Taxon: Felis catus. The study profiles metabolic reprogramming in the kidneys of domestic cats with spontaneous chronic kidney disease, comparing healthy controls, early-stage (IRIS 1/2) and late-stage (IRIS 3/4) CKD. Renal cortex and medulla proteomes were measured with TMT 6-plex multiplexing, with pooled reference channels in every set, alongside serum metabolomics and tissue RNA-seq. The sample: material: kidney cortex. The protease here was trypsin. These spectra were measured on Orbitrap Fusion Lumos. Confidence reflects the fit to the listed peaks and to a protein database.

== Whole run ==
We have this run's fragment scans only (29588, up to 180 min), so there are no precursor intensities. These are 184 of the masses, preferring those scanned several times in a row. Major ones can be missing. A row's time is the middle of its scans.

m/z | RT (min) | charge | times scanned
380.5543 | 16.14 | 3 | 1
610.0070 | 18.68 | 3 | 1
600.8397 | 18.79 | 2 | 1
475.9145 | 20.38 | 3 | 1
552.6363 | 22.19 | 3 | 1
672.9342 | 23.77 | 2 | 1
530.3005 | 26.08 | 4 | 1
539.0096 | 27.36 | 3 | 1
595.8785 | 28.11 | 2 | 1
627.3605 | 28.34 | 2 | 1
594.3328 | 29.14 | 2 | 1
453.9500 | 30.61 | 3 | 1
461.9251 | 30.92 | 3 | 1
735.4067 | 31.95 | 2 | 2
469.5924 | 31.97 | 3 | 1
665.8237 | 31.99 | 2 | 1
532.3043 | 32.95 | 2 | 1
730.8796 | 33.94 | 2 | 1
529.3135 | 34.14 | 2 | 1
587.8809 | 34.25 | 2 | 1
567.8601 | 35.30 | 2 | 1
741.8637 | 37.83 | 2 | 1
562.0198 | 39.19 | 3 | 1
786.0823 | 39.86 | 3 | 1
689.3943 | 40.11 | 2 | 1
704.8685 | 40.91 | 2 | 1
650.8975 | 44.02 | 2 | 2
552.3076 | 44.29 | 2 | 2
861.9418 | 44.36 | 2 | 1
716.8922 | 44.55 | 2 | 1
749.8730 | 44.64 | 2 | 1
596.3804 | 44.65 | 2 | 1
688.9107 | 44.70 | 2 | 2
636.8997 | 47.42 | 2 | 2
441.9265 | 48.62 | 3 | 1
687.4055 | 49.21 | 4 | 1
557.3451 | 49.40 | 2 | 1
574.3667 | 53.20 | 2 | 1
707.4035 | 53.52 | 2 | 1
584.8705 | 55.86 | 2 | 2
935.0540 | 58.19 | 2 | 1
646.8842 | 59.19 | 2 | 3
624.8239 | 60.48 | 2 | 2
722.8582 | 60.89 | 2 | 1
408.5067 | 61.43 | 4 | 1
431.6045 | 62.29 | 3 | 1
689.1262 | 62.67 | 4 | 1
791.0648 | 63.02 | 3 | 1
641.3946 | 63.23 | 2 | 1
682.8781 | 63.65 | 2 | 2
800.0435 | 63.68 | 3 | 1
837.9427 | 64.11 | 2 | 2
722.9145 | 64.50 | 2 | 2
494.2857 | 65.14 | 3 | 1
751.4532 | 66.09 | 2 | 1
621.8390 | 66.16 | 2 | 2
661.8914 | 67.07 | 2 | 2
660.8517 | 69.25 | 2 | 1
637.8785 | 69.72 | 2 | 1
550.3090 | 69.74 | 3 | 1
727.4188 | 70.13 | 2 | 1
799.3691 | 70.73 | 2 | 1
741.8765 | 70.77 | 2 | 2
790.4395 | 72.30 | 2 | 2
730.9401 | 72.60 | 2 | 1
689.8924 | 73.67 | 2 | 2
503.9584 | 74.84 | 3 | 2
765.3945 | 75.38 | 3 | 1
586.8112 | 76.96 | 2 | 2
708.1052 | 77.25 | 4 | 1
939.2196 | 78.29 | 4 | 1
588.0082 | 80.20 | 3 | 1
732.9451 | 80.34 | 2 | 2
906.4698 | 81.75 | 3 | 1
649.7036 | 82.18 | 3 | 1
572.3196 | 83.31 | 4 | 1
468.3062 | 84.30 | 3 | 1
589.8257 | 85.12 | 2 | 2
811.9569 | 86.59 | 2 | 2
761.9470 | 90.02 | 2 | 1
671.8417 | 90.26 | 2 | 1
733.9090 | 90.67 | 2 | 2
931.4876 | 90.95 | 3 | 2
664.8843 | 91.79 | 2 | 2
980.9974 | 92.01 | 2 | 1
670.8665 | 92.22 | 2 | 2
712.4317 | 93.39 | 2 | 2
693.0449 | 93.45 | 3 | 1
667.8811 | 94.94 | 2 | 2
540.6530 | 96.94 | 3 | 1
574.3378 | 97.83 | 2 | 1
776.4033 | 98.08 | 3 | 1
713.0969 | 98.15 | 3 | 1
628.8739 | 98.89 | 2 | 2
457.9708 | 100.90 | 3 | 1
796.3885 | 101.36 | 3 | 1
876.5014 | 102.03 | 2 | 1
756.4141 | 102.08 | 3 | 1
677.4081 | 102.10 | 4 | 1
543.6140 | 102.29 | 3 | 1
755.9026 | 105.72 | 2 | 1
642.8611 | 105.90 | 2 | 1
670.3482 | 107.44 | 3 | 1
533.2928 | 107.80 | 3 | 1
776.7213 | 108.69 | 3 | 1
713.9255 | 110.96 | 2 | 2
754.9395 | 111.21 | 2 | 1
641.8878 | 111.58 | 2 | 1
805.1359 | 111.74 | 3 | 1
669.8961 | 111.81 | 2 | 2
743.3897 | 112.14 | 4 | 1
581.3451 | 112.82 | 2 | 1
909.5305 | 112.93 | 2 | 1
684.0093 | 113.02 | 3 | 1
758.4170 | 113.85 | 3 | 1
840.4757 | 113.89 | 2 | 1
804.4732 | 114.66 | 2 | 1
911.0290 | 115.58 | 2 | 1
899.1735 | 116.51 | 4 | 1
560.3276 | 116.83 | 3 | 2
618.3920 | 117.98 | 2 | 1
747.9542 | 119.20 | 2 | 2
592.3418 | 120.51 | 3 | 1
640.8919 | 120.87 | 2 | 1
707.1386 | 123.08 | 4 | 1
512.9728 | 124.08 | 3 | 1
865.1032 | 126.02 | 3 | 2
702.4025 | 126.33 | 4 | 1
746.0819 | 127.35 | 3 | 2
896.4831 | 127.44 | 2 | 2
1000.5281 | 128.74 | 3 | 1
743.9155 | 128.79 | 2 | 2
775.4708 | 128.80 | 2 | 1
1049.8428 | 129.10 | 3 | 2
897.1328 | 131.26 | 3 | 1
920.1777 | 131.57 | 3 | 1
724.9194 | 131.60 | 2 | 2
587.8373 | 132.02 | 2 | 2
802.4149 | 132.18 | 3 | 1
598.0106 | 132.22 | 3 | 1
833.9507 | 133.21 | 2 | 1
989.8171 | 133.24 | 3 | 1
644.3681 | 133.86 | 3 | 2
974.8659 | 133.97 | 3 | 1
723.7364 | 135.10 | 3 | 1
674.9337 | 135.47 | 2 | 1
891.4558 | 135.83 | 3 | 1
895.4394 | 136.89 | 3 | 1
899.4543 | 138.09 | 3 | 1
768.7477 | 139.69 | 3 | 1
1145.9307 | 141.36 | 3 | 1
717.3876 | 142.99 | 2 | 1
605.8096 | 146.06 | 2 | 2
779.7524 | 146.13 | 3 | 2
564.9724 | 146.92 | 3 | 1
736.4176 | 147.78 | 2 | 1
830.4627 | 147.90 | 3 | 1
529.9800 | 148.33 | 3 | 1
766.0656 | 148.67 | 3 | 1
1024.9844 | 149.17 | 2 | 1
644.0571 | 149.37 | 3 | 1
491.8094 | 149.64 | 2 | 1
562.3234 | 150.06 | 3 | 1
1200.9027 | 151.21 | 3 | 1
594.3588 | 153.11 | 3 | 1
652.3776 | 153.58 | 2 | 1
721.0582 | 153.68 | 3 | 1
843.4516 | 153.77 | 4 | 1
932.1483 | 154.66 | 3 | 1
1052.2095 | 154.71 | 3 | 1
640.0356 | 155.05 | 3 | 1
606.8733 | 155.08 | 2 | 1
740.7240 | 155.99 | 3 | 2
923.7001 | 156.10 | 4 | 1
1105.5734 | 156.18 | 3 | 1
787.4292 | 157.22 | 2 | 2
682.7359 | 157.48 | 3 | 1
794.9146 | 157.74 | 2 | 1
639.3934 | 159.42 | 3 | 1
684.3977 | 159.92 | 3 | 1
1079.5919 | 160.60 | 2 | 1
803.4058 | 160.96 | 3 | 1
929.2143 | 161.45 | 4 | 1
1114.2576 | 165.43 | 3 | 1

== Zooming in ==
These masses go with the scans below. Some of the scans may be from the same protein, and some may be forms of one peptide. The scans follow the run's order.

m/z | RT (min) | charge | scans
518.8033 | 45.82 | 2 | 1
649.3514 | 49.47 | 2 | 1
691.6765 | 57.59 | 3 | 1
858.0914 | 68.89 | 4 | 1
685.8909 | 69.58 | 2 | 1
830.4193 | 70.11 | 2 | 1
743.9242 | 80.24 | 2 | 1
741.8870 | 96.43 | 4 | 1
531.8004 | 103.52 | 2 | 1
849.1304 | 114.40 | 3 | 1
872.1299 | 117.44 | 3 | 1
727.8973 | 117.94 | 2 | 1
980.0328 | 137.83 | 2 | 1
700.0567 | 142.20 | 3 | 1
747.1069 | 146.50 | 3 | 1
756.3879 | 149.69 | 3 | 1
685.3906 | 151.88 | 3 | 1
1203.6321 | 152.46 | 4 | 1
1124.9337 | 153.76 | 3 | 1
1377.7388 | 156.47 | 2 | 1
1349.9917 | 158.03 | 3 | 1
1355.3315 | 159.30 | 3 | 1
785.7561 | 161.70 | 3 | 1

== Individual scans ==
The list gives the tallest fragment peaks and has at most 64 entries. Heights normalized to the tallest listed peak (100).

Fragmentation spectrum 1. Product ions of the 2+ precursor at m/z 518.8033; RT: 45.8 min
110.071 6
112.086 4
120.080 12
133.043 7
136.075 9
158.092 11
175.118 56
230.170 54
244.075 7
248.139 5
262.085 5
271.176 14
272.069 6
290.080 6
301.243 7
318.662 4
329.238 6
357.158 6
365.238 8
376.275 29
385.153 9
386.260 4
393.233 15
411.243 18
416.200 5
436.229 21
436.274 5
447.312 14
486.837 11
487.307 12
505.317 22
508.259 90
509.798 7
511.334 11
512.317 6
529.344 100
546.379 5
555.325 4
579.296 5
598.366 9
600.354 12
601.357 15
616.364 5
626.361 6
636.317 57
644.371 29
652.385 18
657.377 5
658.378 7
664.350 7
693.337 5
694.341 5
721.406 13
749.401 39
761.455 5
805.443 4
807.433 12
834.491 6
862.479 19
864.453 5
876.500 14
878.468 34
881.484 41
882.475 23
Top candidate: no peptide assigned

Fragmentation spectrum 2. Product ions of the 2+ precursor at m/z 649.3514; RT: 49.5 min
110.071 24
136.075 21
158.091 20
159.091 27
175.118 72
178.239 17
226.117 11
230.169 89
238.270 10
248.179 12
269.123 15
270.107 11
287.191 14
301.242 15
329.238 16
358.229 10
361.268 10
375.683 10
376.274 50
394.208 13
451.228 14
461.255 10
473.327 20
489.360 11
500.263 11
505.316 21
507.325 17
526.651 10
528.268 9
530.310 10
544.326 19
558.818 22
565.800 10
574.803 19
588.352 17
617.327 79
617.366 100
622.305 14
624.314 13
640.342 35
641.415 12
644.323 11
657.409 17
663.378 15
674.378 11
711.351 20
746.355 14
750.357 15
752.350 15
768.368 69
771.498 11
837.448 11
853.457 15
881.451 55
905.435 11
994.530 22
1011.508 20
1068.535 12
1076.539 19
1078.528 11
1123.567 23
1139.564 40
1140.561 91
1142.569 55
Top candidate: [+229.1629]-GSSYSGLLER [99%]
From: NAD kinase 2, mitochondrial (NADK2, A0ABI7YD83)
Fragment assignments: 230.169 = intact tag; 175.118 = y1; 768.368 = b6; 881.451 = b7; 640.342 = p-H2O^2+; 1123.567 = b9; 994.530 = b8; 136.075 = immonium Y; 1011.508 = y9; 158.091 = y1-NH3; 711.351 = b5; 853.457 = a7; 750.357 = b6-H2O; 287.191 = b1; 624.314 = b4; 837.448 = y7; 674.378 = y6; 461.255 = b3

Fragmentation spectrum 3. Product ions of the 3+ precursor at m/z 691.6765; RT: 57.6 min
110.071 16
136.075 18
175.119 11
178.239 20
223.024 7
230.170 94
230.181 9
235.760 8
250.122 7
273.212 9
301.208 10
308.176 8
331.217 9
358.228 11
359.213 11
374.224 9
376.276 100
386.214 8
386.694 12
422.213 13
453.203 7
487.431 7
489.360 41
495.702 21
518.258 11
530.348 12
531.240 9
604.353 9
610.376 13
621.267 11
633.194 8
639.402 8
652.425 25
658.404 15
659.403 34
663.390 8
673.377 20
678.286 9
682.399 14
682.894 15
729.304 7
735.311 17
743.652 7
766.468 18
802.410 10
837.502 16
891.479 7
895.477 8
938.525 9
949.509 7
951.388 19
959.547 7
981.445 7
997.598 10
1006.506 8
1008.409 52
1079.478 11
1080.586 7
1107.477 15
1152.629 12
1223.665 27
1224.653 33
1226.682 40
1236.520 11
Top candidate: [+229.1629]-QC[+57.0215]C[+57.0215]GTDGVEANYIK[+229.1629] [99%]
From: Splicing factor 3b subunit 1 (SF3B1, A0ABI7YAB4)
Fragment assignments: 376.276 = y1; 230.170 = intact tag; 1008.409 = b7; 489.360 = y2; 652.425 = y3; 951.388 = b6; 766.468 = y4; 136.075 = immonium Y; 735.311 = b4; 837.502 = y5; 1107.477 = b8; 1236.520 = b9; 358.228 = b1; 518.258 = b2; 1079.478 = a8; 678.286 = b3

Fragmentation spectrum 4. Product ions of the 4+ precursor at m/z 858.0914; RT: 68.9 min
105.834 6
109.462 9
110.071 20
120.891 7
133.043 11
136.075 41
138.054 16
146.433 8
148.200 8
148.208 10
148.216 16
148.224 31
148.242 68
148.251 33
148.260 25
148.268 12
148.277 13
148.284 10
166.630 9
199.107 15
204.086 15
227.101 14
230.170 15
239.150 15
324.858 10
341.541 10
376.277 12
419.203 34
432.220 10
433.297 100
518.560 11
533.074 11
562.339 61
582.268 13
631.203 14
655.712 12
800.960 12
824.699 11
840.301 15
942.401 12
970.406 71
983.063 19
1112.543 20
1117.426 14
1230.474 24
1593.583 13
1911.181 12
Top candidate: RFDYC[+57.0215]DIPEC[+57.0215]EDEC[+57.0215]MHC[+57.0215]SGENYEGK[+229.1629] [90%]
From: Plasminogen (PLG, A0ABI7ZLQ3)
Fragment assignments: 433.297 = y2; 970.406 = b7; 562.339 = y3; 136.075 = immonium Y; 419.203 = b3; 1230.474 = y18^2+; 1112.543 = y8; 110.071 = immonium H; 230.170 = intact tag; 840.301 = b6-NH3; 199.107 = int PE-CO; 1117.426 = y16^2+; 631.203 = int PEC[+57.0215]ED; 227.101 = int PE; 582.268 = b4; 376.277 = y1; 133.043 = immonium C(cam)

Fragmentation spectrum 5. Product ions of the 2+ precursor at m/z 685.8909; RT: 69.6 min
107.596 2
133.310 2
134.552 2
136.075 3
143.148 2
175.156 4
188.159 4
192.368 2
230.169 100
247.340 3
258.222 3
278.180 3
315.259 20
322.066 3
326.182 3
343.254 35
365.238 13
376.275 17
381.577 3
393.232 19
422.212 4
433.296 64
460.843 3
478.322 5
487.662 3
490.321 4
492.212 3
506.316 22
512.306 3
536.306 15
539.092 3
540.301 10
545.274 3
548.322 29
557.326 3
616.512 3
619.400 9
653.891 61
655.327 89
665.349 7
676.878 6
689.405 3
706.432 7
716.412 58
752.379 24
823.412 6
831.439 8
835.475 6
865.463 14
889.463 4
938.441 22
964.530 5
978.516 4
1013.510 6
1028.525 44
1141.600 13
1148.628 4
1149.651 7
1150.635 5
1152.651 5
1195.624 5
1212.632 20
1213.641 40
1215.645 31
Top candidate: [+229.1629]-IYLSEC[+57.0215]K[+229.1629] [99%]
From: Plasminogen (PLG, A0ABI7ZLQ3)
Fragment assignments: 230.169 = intact tag; 1028.525 = y6; 343.254 = b1; 752.379 = y4; 506.316 = b2; 315.259 = a1; 376.275 = y1; 536.306 = y2; 865.463 = y5; 619.400 = b3; 665.349 = y3; 706.432 = b4; 676.878 = p-H2O^2+; 835.475 = b5; 478.322 = a2; 136.075 = immonium Y

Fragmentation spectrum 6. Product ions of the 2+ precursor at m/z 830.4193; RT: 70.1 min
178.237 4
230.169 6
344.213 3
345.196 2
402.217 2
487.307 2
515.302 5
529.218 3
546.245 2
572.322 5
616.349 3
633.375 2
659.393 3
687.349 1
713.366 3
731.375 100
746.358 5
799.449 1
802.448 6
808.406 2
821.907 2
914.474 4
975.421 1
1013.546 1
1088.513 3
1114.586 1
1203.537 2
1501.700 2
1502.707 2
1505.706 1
Top candidate: [+229.1629]-NIDINDVTPNC[+57.0215]R [99%]
From: Proteasome 26S subunit, ATPase 5 (PSMC5, A0ABI7XDB5)
Fragment assignments: 230.169 = intact tag; 746.358 = y6; 572.322 = b3; 914.474 = b6; 344.213 = b1; 1088.513 = y9; 529.218 = y4-NH3; 821.907 = p-NH3^2+; 546.245 = y4; 1203.537 = y10; 1013.546 = b7; 1114.586 = b8; 799.449 = b5; 975.421 = y8

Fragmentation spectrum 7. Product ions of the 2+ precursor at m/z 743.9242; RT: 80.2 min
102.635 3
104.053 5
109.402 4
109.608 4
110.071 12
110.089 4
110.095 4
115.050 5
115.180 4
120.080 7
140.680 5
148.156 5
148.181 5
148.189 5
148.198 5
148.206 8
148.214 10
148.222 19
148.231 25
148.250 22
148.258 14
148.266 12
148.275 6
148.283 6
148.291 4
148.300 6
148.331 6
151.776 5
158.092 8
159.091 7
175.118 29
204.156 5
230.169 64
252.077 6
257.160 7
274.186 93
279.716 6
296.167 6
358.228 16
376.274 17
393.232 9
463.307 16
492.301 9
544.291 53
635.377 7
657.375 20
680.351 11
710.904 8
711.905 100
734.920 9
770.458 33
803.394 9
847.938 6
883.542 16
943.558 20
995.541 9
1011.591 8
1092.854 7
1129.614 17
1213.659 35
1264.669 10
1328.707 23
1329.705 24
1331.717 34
Top candidate: [+229.1629]-QADILLQSDVR [99%]
From: Plectin (PYGM, A0ABI7VWS5)
Fragment assignments: 274.186 = y2; 230.169 = intact tag; 544.291 = b3; 1213.659 = b9; 770.458 = b5; 175.118 = y1; 943.558 = y8; 657.375 = b4; 1129.614 = y10; 358.228 = b1; 883.542 = b6; 734.920 = p-H2O^2+; 158.092 = y1-NH3; 1011.591 = b7; 257.160 = y2-NH3

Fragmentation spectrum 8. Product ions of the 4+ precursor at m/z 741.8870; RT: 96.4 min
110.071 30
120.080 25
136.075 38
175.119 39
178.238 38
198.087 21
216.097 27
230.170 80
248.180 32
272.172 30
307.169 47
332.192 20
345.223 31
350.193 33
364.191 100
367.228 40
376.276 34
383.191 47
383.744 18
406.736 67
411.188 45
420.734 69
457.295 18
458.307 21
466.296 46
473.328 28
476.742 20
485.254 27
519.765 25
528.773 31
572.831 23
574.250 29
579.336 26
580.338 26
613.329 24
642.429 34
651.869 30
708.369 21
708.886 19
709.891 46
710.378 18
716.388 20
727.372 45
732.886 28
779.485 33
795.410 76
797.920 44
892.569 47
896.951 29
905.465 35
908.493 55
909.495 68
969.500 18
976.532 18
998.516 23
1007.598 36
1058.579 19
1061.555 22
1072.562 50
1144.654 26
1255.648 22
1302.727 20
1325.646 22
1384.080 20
Top candidate: [+229.1629]-HVM[+15.9949]NLESVNTYEGTHDIHALILGR [99%]
From: Glutaryl-CoA dehydrogenase, mitochondrial (GCDH, A0ABI8ART4)
Fragment assignments: 364.191 = b4^2+; 230.170 = intact tag; 420.734 = b5^2+; 307.169 = b3^2+; 892.569 = y8; 466.296 = b2; 727.372 = b4; 797.920 = y14^2+; 367.228 = b1; 175.119 = y1; 136.075 = immonium Y; 1007.598 = y9; 905.465 = y16^2+; 642.429 = y6; 779.485 = y7; 528.773 = b7^2+; 345.223 = y3; 110.071 = immonium H; 651.869 = y12^2+; 896.951 = y16-NH3^2+; 485.254 = b6^2+; 216.097 = int NT; 1144.654 = y10; 519.765 = b7-H2O^2+; 613.329 = b3; 998.516 = y18^2+; 572.831 = y10^2+; 458.307 = y4; 198.087 = int NT-H2O; 1302.727 = y12; 716.388 = y13^2+; 476.742 = b6-NH3^2+; 969.500 = b6

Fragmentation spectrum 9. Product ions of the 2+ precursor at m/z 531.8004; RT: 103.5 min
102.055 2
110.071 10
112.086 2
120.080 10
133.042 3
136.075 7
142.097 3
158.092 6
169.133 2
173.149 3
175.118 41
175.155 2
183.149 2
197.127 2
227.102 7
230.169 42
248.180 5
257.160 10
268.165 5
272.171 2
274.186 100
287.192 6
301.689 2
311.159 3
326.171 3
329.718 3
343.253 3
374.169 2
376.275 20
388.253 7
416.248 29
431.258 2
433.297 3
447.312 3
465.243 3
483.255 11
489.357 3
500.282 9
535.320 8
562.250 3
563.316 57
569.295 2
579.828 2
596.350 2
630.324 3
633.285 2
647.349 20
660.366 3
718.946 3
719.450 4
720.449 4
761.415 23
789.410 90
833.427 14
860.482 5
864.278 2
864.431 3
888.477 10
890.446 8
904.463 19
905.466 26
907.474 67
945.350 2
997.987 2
Top candidate: unidentified

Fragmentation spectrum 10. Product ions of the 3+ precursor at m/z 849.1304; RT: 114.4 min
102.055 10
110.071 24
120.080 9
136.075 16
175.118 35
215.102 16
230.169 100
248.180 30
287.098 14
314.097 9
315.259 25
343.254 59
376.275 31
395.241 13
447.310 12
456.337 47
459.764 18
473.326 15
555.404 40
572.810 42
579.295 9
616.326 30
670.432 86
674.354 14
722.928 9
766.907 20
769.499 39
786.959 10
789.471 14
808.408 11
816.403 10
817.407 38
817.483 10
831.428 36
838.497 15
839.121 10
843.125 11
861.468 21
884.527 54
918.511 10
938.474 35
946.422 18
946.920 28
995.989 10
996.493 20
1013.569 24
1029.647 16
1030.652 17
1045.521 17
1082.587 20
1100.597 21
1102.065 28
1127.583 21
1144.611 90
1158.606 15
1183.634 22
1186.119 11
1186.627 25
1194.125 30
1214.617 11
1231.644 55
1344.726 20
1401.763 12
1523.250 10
Top candidate: [+229.1629]-LLVDVDESTLSPEEQK[+229.1629]ER [99%]
From: Splicing factor 3b subunit 1 (SF3B1, A0ABI7YAB4)
Fragment assignments: 230.169 = intact tag; 1144.611 = y7; 670.432 = b4; 343.254 = b1; 1231.644 = y8; 884.527 = b6; 456.337 = b2; 572.810 = y7^2+; 555.404 = b3; 769.499 = b5; 831.428 = y12^2+; 938.474 = y14^2+; 175.118 = y1; 616.326 = y8^2+; 1102.065 = y17^2+; 315.259 = a1; 1013.569 = b7; 1183.634 = b9-H2O; 1127.583 = y7-NH3; 1100.597 = b8; 996.493 = y15^2+ isotope; 1344.726 = y9; 766.907 = y11^2+; 1082.587 = b8-H2O; 459.764 = y5^2+; 1045.521 = y16^2+; 215.102 = int VD; 789.471 = y4; 395.241 = y4^2+; 1401.763 = b11; 1214.617 = y8-NH3; 843.125 = p-H2O^3+; 995.989 = y15^2+; 102.055 = immonium E; 918.511 = y5

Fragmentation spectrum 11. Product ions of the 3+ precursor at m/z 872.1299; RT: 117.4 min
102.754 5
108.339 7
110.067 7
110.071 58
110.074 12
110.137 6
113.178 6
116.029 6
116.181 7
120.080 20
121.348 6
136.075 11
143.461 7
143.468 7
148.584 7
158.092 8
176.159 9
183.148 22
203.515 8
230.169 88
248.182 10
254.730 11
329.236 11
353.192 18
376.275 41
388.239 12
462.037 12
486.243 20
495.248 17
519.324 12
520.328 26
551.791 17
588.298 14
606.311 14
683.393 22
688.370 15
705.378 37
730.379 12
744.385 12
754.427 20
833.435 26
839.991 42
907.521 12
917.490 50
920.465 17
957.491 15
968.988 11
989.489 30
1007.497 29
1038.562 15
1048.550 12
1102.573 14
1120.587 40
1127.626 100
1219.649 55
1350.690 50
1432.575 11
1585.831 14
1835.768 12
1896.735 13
Top candidate: [+229.1629]-SAMSVQSSLVMHPIYAYGSK[+229.1629] [99%]
From: Glutaryl-CoA dehydrogenase, mitochondrial (GCDH, A0ABI8ART4)
Fragment assignments: 1127.626 = y8; 230.169 = intact tag; 110.071 = immonium H; 1219.649 = b10; 1350.690 = b11; 917.490 = y6; 376.275 = y1; 1120.587 = b9; 705.378 = b5; 989.489 = b8-H2O; 1007.497 = b8; 520.328 = y3; 833.435 = b6; 683.393 = y4; 754.427 = y5; 920.465 = b7; 957.491 = b16-H2O^2+; 588.298 = b4-H2O; 606.311 = b4; 1102.573 = b9-H2O; 388.239 = b2; 744.385 = b12^2+; 1048.550 = y17^2+; 136.075 = immonium Y

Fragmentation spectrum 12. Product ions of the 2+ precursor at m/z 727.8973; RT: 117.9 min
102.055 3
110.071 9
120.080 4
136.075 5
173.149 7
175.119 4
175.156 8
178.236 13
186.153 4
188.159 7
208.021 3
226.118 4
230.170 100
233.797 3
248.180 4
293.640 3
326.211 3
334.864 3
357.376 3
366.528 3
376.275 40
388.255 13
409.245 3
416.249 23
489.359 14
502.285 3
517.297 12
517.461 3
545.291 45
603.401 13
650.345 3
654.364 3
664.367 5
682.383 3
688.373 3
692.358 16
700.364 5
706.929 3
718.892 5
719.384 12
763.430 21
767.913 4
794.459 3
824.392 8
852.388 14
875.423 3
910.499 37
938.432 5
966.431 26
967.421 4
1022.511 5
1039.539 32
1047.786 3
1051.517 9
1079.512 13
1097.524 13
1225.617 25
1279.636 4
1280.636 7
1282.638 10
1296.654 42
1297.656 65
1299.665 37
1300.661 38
Top candidate: [+229.1629]-WEFC[+57.0215]NLK[+229.1629] [99%]
From: Plasminogen (PLG, A0ABI7ZLQ3)
Fragment assignments: 230.170 = intact tag; 545.291 = b2; 376.275 = y1; 910.499 = y5; 1039.539 = y6; 966.431 = b5; 416.249 = b1; 763.430 = y4; 692.358 = b3; 489.359 = y2; 852.388 = b4; 388.255 = a1; 603.401 = y3; 1079.512 = b6; 719.384 = p-NH3^2+; 517.297 = a2; 1051.517 = a6; 824.392 = a4; 664.367 = a3; 1022.511 = y6-NH3; 938.432 = a5; 718.892 = p-H2O^2+; 120.080 = immonium F; 102.055 = immonium E

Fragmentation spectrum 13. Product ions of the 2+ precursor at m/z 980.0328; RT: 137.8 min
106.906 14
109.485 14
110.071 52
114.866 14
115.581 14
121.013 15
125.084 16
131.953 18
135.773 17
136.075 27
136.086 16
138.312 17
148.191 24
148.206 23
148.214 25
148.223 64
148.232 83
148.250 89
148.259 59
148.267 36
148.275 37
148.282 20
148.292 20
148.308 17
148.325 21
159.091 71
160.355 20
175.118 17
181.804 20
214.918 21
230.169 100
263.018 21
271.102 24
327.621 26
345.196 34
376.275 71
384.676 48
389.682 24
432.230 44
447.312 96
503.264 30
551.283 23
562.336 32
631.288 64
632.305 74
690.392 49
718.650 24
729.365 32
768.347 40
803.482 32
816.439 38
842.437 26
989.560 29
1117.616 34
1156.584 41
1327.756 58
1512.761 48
Top candidate: [+229.1629]-DSAEPLGAWLQDAK[+229.1629] [99%]
From: Plectin (PYGM, A0ABI7VWS5)
Fragment assignments: 230.169 = intact tag; 447.312 = y2; 632.305 = b4; 376.275 = y1; 159.091 = immonium W; 1327.756 = y10; 690.392 = y4; 1512.761 = b12; 432.230 = b2; 1156.584 = b9; 1117.616 = y8; 345.196 = b1; 562.336 = y3; 803.482 = y5; 729.365 = b5; 503.264 = b3; 989.560 = y6; 842.437 = b6

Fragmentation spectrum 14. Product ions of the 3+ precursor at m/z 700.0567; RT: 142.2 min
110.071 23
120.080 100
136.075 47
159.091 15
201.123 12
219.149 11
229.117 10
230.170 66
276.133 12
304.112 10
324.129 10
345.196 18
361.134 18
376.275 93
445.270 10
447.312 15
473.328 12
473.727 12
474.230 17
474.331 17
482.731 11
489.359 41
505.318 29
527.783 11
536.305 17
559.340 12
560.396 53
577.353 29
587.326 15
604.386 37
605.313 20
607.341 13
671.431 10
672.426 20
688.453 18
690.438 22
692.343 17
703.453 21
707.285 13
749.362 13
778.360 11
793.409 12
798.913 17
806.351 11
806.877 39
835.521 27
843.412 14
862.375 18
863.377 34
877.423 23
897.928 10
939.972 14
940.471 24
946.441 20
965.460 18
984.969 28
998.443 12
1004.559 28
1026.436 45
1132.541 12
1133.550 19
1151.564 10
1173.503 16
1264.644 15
Top candidate: [+229.1629]-DPYSGQSVSLFQALK[+229.1629] [99%]
From: Plectin (PYGM, A0ABI7VWS5)
Fragment assignments: 120.080 = immonium F; 376.275 = y1; 230.170 = intact tag; 560.396 = y3; 136.075 = immonium Y; 489.359 = y2; 835.521 = y5; 877.423 = b6; 605.313 = b3; 946.441 = b7-H2O; 345.196 = b1; 688.453 = y4; 692.343 = b4; 749.362 = b5; 1132.541 = b9-H2O; 559.340 = y8-NH3^2+; 671.431 = y4-NH3

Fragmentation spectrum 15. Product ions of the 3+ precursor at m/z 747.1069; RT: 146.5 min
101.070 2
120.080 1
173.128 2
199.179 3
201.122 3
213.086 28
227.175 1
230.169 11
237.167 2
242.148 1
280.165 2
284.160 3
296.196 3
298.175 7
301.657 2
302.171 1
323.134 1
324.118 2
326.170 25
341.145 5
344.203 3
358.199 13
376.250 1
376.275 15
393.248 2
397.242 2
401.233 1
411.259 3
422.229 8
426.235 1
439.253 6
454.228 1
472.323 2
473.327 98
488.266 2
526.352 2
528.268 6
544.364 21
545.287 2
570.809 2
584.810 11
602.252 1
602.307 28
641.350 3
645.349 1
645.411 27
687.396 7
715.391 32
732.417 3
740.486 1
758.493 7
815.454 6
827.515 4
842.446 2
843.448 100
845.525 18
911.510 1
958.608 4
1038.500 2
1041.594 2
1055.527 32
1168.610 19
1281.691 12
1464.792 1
Top candidate: [+229.1629]-GNSGGIQPDLLISLTAPK[+229.1629] [99%]
From: NAD(P)H-hydrate epimerase (NAXE, A0ABI7X5R1)
Fragment assignments: 843.448 = b7; 473.327 = y2; 715.391 = b6; 1055.527 = b9; 602.307 = b5; 213.086 = int PD; 645.411 = y4; 326.170 = int PDL; 544.364 = y3; 1168.610 = b10; 845.525 = y6; 376.275 = y1; 1281.691 = b11; 230.169 = intact tag; 687.396 = a6; 758.493 = y5; 815.454 = a7; 439.253 = int PDLL; 341.145 = int QPD; 958.608 = y7; 827.515 = y6-H2O; 201.122 = int IS; 284.160 = int SLT-H2O; 199.179 = int LL-CO; 545.287 = b4; 101.070 = immonium Q; 488.266 = b3; 1038.500 = b9-NH3; 237.167 = y2^2+; 526.352 = y3-H2O; 173.128 = int IS-CO; 454.228 = int IQPD; 401.233 = b2; 227.175 = int LL; 242.148 = int IQ; 740.486 = y5-H2O; 1464.792 = b13-NH3; 302.171 = int SLT

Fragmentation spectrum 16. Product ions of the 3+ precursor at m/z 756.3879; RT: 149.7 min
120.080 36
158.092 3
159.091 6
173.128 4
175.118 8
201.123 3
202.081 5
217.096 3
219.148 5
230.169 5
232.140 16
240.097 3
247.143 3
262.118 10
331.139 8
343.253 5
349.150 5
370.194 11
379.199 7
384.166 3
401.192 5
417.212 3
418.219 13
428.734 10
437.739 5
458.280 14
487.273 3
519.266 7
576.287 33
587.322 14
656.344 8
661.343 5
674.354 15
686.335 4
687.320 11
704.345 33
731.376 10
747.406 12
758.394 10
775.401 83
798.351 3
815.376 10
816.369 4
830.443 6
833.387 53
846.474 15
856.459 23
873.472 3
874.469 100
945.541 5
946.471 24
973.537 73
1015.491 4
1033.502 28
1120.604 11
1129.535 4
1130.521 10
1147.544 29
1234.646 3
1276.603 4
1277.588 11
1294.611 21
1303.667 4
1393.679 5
Top candidate: [+229.1629]-LDESTVVFNSLEQGTWGR [99%]
From: Galectin (A0ABI8AAP9)
Fragment assignments: 874.469 = b6; 775.401 = b5; 973.537 = b7; 833.387 = y7; 120.080 = immonium F; 576.287 = y5; 704.345 = y6; 1147.544 = y10; 1033.502 = y9; 946.471 = y8; 856.459 = b6-H2O; 1294.611 = y11; 232.140 = y2; 846.474 = a6; 674.354 = b4; 458.280 = b2; 587.322 = b3; 418.219 = y3; 747.406 = a5; 687.320 = y6-NH3; 1277.588 = y11-NH3; 1120.604 = b8; 1130.521 = y10-NH3; 815.376 = y7-H2O; 262.118 = int FN; 656.344 = b4-H2O; 175.118 = y1; 331.139 = int FNS-H2O; 519.266 = y4; 159.091 = immonium W; 202.081 = int NS; 349.150 = int FNS; 1393.679 = y12; 343.253 = b1; 945.541 = a7; 230.169 = intact tag; 401.192 = y3-NH3; 219.148 = int VF-CO; 1129.535 = y10-H2O; 686.335 = y6-H2O; 173.128 = int TV-CO; 1015.491 = y9-H2O; 1303.667 = b10-H2O; 1276.603 = y11-H2O; 1234.646 = b9; 247.143 = int VF; 201.123 = int TV; 158.092 = y1-NH3

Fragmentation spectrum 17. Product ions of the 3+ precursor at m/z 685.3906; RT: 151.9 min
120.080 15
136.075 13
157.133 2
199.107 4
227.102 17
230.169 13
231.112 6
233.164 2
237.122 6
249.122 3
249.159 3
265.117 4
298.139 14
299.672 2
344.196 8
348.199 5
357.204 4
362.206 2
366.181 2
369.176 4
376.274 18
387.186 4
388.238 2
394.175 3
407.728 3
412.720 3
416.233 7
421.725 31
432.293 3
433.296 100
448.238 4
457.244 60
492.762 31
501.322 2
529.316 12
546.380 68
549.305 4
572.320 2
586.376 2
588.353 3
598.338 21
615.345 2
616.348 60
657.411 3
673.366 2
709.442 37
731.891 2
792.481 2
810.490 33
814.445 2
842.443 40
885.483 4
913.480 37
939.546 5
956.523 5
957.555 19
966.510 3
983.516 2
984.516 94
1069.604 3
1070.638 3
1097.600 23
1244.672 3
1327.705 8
Top candidate: [+229.1629]-GELSPEAALFTYIGK[+229.1629] [99%]
From: fatty acid amide hydrolase (FAAH, A0ABI8A8D0)
Fragment assignments: 433.296 = y2; 984.516 = b8; 546.380 = y3; 616.348 = b4; 842.443 = b6; 913.480 = b7; 709.442 = y4; 810.490 = y5; 1097.600 = b9; 598.338 = b4-H2O; 957.555 = y6; 376.274 = y1; 227.102 = int PE; 120.080 = immonium F; 298.139 = int PEA; 230.169 = intact tag; 136.075 = immonium Y; 529.316 = b3; 1327.705 = b11-H2O; 344.196 = int LFT-H2O; 416.233 = b2; 231.112 = int FT-H2O; 237.122 = int TY-CO; 956.523 = a8; 939.546 = y6-H2O; 885.483 = a7; 199.107 = int PE-CO; 369.176 = int PEAA; 265.117 = int TY; 249.122 = int FT; 588.353 = a4; 1244.672 = b10; 1070.638 = y7; 966.510 = b8-H2O; 1069.604 = a9; 814.445 = a6; 501.322 = a3; 792.481 = y5-H2O; 362.206 = int LFT; 388.238 = a2

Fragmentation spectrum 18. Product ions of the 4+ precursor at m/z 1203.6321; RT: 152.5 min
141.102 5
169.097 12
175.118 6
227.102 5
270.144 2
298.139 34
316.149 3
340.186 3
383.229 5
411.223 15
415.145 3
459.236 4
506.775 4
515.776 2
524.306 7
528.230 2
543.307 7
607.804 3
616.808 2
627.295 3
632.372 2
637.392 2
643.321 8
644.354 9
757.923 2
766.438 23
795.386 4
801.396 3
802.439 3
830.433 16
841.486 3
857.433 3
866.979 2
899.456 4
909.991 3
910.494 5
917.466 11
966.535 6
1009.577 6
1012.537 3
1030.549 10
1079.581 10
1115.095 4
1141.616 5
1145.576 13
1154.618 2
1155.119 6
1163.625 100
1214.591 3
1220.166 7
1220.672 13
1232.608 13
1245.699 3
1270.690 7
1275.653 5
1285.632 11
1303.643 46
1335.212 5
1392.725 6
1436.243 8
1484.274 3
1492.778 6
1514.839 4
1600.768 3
Top candidate: no confident match

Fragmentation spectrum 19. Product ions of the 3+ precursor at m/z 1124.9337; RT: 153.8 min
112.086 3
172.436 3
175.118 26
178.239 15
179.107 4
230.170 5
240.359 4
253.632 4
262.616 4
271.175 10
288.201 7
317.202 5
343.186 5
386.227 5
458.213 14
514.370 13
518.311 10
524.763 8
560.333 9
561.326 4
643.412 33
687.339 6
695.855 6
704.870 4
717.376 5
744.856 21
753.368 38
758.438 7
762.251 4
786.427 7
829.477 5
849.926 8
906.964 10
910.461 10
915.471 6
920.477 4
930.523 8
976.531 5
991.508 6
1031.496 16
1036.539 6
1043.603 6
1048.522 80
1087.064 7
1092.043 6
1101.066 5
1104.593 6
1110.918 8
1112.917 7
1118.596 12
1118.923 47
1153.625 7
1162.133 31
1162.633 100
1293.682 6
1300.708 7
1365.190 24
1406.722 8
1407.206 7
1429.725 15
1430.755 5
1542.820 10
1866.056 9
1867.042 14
Top candidate: [+229.1629]-SSRPEFDWRDPLLLEEQLTADEILIR with an M+2 precursor [99%]
From: Glutaryl-CoA dehydrogenase, mitochondrial (GCDH, A0ABI8ART4)
Fragment assignments: 1162.633 = y19^2+ isotope; 1048.522 = b7; 1118.923 = p-NH3^3+ isotope; 753.368 = b10^2+; 643.412 = y5; 1162.133 = y19^2+; 175.118 = y1; 744.856 = b10-NH3^2+; 1031.496 = b7-NH3; 458.213 = int DWR; 514.370 = y4; 1118.596 = p-NH3^3+; 1542.820 = y13; 271.175 = y2-NH3; 1866.056 = y16; 560.333 = b3; 849.926 = b12-NH3^2+; 930.523 = y8; 524.763 = b7^2+; 288.201 = y2; 758.438 = y6; 1153.625 = y19-NH3^2+; 786.427 = b5; 1300.708 = y11; 1043.603 = y9; 1092.043 = b16-NH3^2+; 695.855 = b9^2+; 687.339 = b9-NH3^2+; 230.170 = intact tag; 829.477 = y7; 317.202 = b1; 343.186 = int WR; 112.086 = immonium R-NH3

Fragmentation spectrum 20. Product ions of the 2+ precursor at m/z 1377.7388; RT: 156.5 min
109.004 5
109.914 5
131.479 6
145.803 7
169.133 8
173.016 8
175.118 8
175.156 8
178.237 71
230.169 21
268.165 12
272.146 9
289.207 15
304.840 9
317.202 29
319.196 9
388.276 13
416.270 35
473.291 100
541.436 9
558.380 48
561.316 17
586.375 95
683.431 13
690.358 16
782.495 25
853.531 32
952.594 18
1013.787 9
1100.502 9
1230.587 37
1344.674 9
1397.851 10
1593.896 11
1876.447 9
Top candidate: [+229.1629]-SVGLPVAVQC[+57.0215]VALPWQEELC[+57.0215]LR with an M+1 precursor [99%]
From: fatty acid amide hydrolase (FAAH, A0ABI8A8D0)
Fragment assignments: 473.291 = b3; 586.375 = b4; 558.380 = a4; 1230.587 = y9; 416.270 = b2; 853.531 = b7; 317.202 = b1; 782.495 = b6; 230.169 = intact tag; 952.594 = b8; 561.316 = y4; 690.358 = y5; 289.207 = a1; 683.431 = b5; 388.276 = a2; 268.165 = int GLP; 175.118 = y1

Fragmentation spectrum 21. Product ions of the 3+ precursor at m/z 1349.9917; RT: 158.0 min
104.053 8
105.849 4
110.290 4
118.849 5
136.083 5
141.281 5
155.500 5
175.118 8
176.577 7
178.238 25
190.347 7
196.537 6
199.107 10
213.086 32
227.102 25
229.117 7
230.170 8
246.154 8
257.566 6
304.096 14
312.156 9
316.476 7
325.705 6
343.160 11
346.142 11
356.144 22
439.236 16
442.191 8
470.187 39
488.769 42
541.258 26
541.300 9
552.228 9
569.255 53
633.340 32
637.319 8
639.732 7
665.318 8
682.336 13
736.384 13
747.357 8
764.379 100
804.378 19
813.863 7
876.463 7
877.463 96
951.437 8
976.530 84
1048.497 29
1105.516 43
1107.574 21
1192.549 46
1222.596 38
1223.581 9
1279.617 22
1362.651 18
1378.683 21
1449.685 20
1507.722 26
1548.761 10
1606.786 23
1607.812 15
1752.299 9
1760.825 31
Top candidate: [+229.1629]-ASSTGMIVMDGVEVPEENVLPDVSGLSGPFGC[+57.0215]LNNAR [99%]
From: Glutaryl-CoA dehydrogenase, mitochondrial (GCDH, A0ABI8ART4)
Fragment assignments: 764.379 = b6; 877.463 = b7; 976.530 = b8; 569.255 = int PEENV; 1192.549 = y11; 1105.516 = y10; 470.187 = int PEEN; 1222.596 = b10; 213.086 = int PD; 633.340 = b5; 1760.825 = y17; 1048.497 = y9; 1507.722 = b13; 227.102 = int PE; 1606.786 = b14; 1279.617 = b11; 356.144 = int PEE; 1378.683 = b12; 1107.574 = b9; 1449.685 = y14; 804.378 = y7; 1362.651 = y13; 304.096 = int MDG; 682.336 = int PEENVL; 736.384 = a6; 346.142 = int VMD; 343.160 = int ENV; 1548.761 = y15; 199.107 = int PE-CO; 312.156 = int PDV; 175.118 = y1; 951.437 = y8; 747.357 = y6; 246.154 = y2; 104.053 = immonium M; 230.170 = intact tag; 229.117 = int VE

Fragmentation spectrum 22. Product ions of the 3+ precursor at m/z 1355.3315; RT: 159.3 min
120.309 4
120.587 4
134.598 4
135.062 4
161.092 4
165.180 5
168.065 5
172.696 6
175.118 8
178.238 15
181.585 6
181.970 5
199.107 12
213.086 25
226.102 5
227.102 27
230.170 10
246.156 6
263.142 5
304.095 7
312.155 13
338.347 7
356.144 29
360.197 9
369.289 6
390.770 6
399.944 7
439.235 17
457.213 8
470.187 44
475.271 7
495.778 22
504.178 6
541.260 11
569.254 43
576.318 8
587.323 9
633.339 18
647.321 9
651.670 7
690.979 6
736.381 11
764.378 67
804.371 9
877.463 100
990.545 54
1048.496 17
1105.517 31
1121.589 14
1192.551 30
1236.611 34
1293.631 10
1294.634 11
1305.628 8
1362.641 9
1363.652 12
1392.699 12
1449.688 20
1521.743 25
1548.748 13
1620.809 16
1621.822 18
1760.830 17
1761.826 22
Relative to scan 21, the neutral mass is about 16.02 Da heavier. The peaks in common include scan 21's y7, y9, y10, y11, y13, y14, y15 and y17.
Top candidate: [+229.1629]-ASSTGMIVM[+15.9949]DGVEVPEENVLPDVSGLSGPFGC[+57.0215]LNNAR [99%]
From: Glutaryl-CoA dehydrogenase, mitochondrial (GCDH, A0ABI8ART4)
Fragment assignments: 877.463 = b7; 764.378 = b6; 470.187 = int PEEN; 569.254 = int PEENV; 1105.517 = y10; 1192.551 = y11; 356.144 = int PEE; 1761.826 = y17 isotope; 1449.688 = y14; 633.339 = b5; 1760.830 = y17; 1048.496 = y9; 312.155 = int PDV; 1548.748 = y15; 1363.652 = y13 isotope; 736.381 = a6; 230.170 = intact tag; 360.197 = y3; 587.323 = y5; 804.371 = y7; 1362.641 = y13; 457.213 = y4-NH3; 1305.628 = y12; 175.118 = y1; 576.318 = b4; 475.271 = b3; 246.156 = y2

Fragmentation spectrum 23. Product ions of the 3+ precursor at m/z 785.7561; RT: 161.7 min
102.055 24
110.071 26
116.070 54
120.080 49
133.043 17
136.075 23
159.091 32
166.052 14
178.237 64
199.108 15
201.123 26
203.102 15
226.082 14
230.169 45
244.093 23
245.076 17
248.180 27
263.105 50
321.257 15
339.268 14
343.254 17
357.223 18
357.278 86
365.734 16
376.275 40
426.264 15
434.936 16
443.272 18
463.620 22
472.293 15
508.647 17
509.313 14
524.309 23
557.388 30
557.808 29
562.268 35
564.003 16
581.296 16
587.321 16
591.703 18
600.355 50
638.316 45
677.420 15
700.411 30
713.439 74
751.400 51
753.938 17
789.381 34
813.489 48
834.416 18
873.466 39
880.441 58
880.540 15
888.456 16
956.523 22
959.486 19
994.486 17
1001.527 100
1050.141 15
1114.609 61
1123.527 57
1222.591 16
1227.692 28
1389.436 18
Top candidate: [+229.1629]-LQELC[+57.0215]QILGQGSGVLQGAASP [90%]
From: ATP binding cassette subfamily D member 1 (ABCD1, A0ABI7VXG5)
Fragment assignments: 1001.527 = b6; 713.439 = b4; 1114.609 = b7; 116.070 = y1; 600.355 = b3; 230.169 = intact tag; 873.466 = b5; 1227.692 = b8; 102.055 = immonium E; 133.043 = immonium C(cam); 343.254 = b1; 203.102 = y2

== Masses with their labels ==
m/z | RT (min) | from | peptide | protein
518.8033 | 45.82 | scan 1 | not assigned | -
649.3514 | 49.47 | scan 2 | [+229.1629]-GSSYSGLLER | NADK2
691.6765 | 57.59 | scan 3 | [+229.1629]-QC[+57.0215]C[+57.0215]GTDGVEANYIK[+229.1629] | SF3B1
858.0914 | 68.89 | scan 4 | RFDYC[+57.0215]DIPEC[+57.0215]EDEC[+57.0215]MHC[+57.0215]SGENYEGK[+229.1629] | PLG
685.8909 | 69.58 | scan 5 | [+229.1629]-IYLSEC[+57.0215]K[+229.1629] | PLG
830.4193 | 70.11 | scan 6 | [+229.1629]-NIDINDVTPNC[+57.0215]R | PSMC5
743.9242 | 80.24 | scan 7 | [+229.1629]-QADILLQSDVR | PYGM
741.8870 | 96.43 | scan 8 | [+229.1629]-HVM[+15.9949]NLESVNTYEGTHDIHALILGR | GCDH
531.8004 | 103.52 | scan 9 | not assigned | -
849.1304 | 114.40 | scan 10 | [+229.1629]-LLVDVDESTLSPEEQK[+229.1629]ER | SF3B1
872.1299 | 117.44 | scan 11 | [+229.1629]-SAMSVQSSLVMHPIYAYGSK[+229.1629] | GCDH
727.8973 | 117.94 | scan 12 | [+229.1629]-WEFC[+57.0215]NLK[+229.1629] | PLG
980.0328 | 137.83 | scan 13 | [+229.1629]-DSAEPLGAWLQDAK[+229.1629] | PYGM
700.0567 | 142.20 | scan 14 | [+229.1629]-DPYSGQSVSLFQALK[+229.1629] | PYGM
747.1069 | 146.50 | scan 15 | [+229.1629]-GNSGGIQPDLLISLTAPK[+229.1629] | NAXE
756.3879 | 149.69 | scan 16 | [+229.1629]-LDESTVVFNSLEQGTWGR | Galectin (A0ABI8AAP9)
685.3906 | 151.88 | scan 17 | [+229.1629]-GELSPEAALFTYIGK[+229.1629] | FAAH
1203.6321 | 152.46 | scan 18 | not assigned | -
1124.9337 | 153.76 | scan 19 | [+229.1629]-SSRPEFDWRDPLLLEEQLTADEILIR with an M+2 precursor | GCDH
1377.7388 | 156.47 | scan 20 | [+229.1629]-SVGLPVAVQC[+57.0215]VALPWQEELC[+57.0215]LR with an M+1 precursor | FAAH
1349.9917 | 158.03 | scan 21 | [+229.1629]-ASSTGMIVMDGVEVPEENVLPDVSGLSGPFGC[+57.0215]LNNAR | GCDH
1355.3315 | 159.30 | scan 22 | [+229.1629]-ASSTGMIVM[+15.9949]DGVEVPEENVLPDVSGLSGPFGC[+57.0215]LNNAR | GCDH
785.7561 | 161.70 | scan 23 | [+229.1629]-LQELC[+57.0215]QILGQGSGVLQGAASP | ABCD1

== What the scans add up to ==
- Scans 3 and 10: 2 peptides of Splicing factor 3b subunit 1 (SF3B1, A0ABI7YAB4). These scans cover residues 492-509 and 808-821 of its 1318 residues.
- Scans 4, 5 and 12: 3 peptides of Plasminogen (PLG, A0ABI7ZLQ3). These scans cover residues 98-104, 172-196 and 448-454 of its 812 residues.
- Scans 7, 13 and 14: 3 peptides of Plectin (PYGM, A0ABI7VWS5). These scans cover residues 458-468, 1255-1268 and 3148-3162 of its 4588 residues.
- Scans 8, 11, 19, 21 and 22: 4 peptides of Glutaryl-CoA dehydrogenase, mitochondrial (GCDH, A0ABI8ART4). These scans cover residues 43-68, 139-158, 258-294 and 403-426 of its 438 residues.
- Scans 17 and 20: 2 peptides of fatty acid amide hydrolase (FAAH, A0ABI8A8D0). These scans cover residues 174-188 and 627-648 of its 664 residues.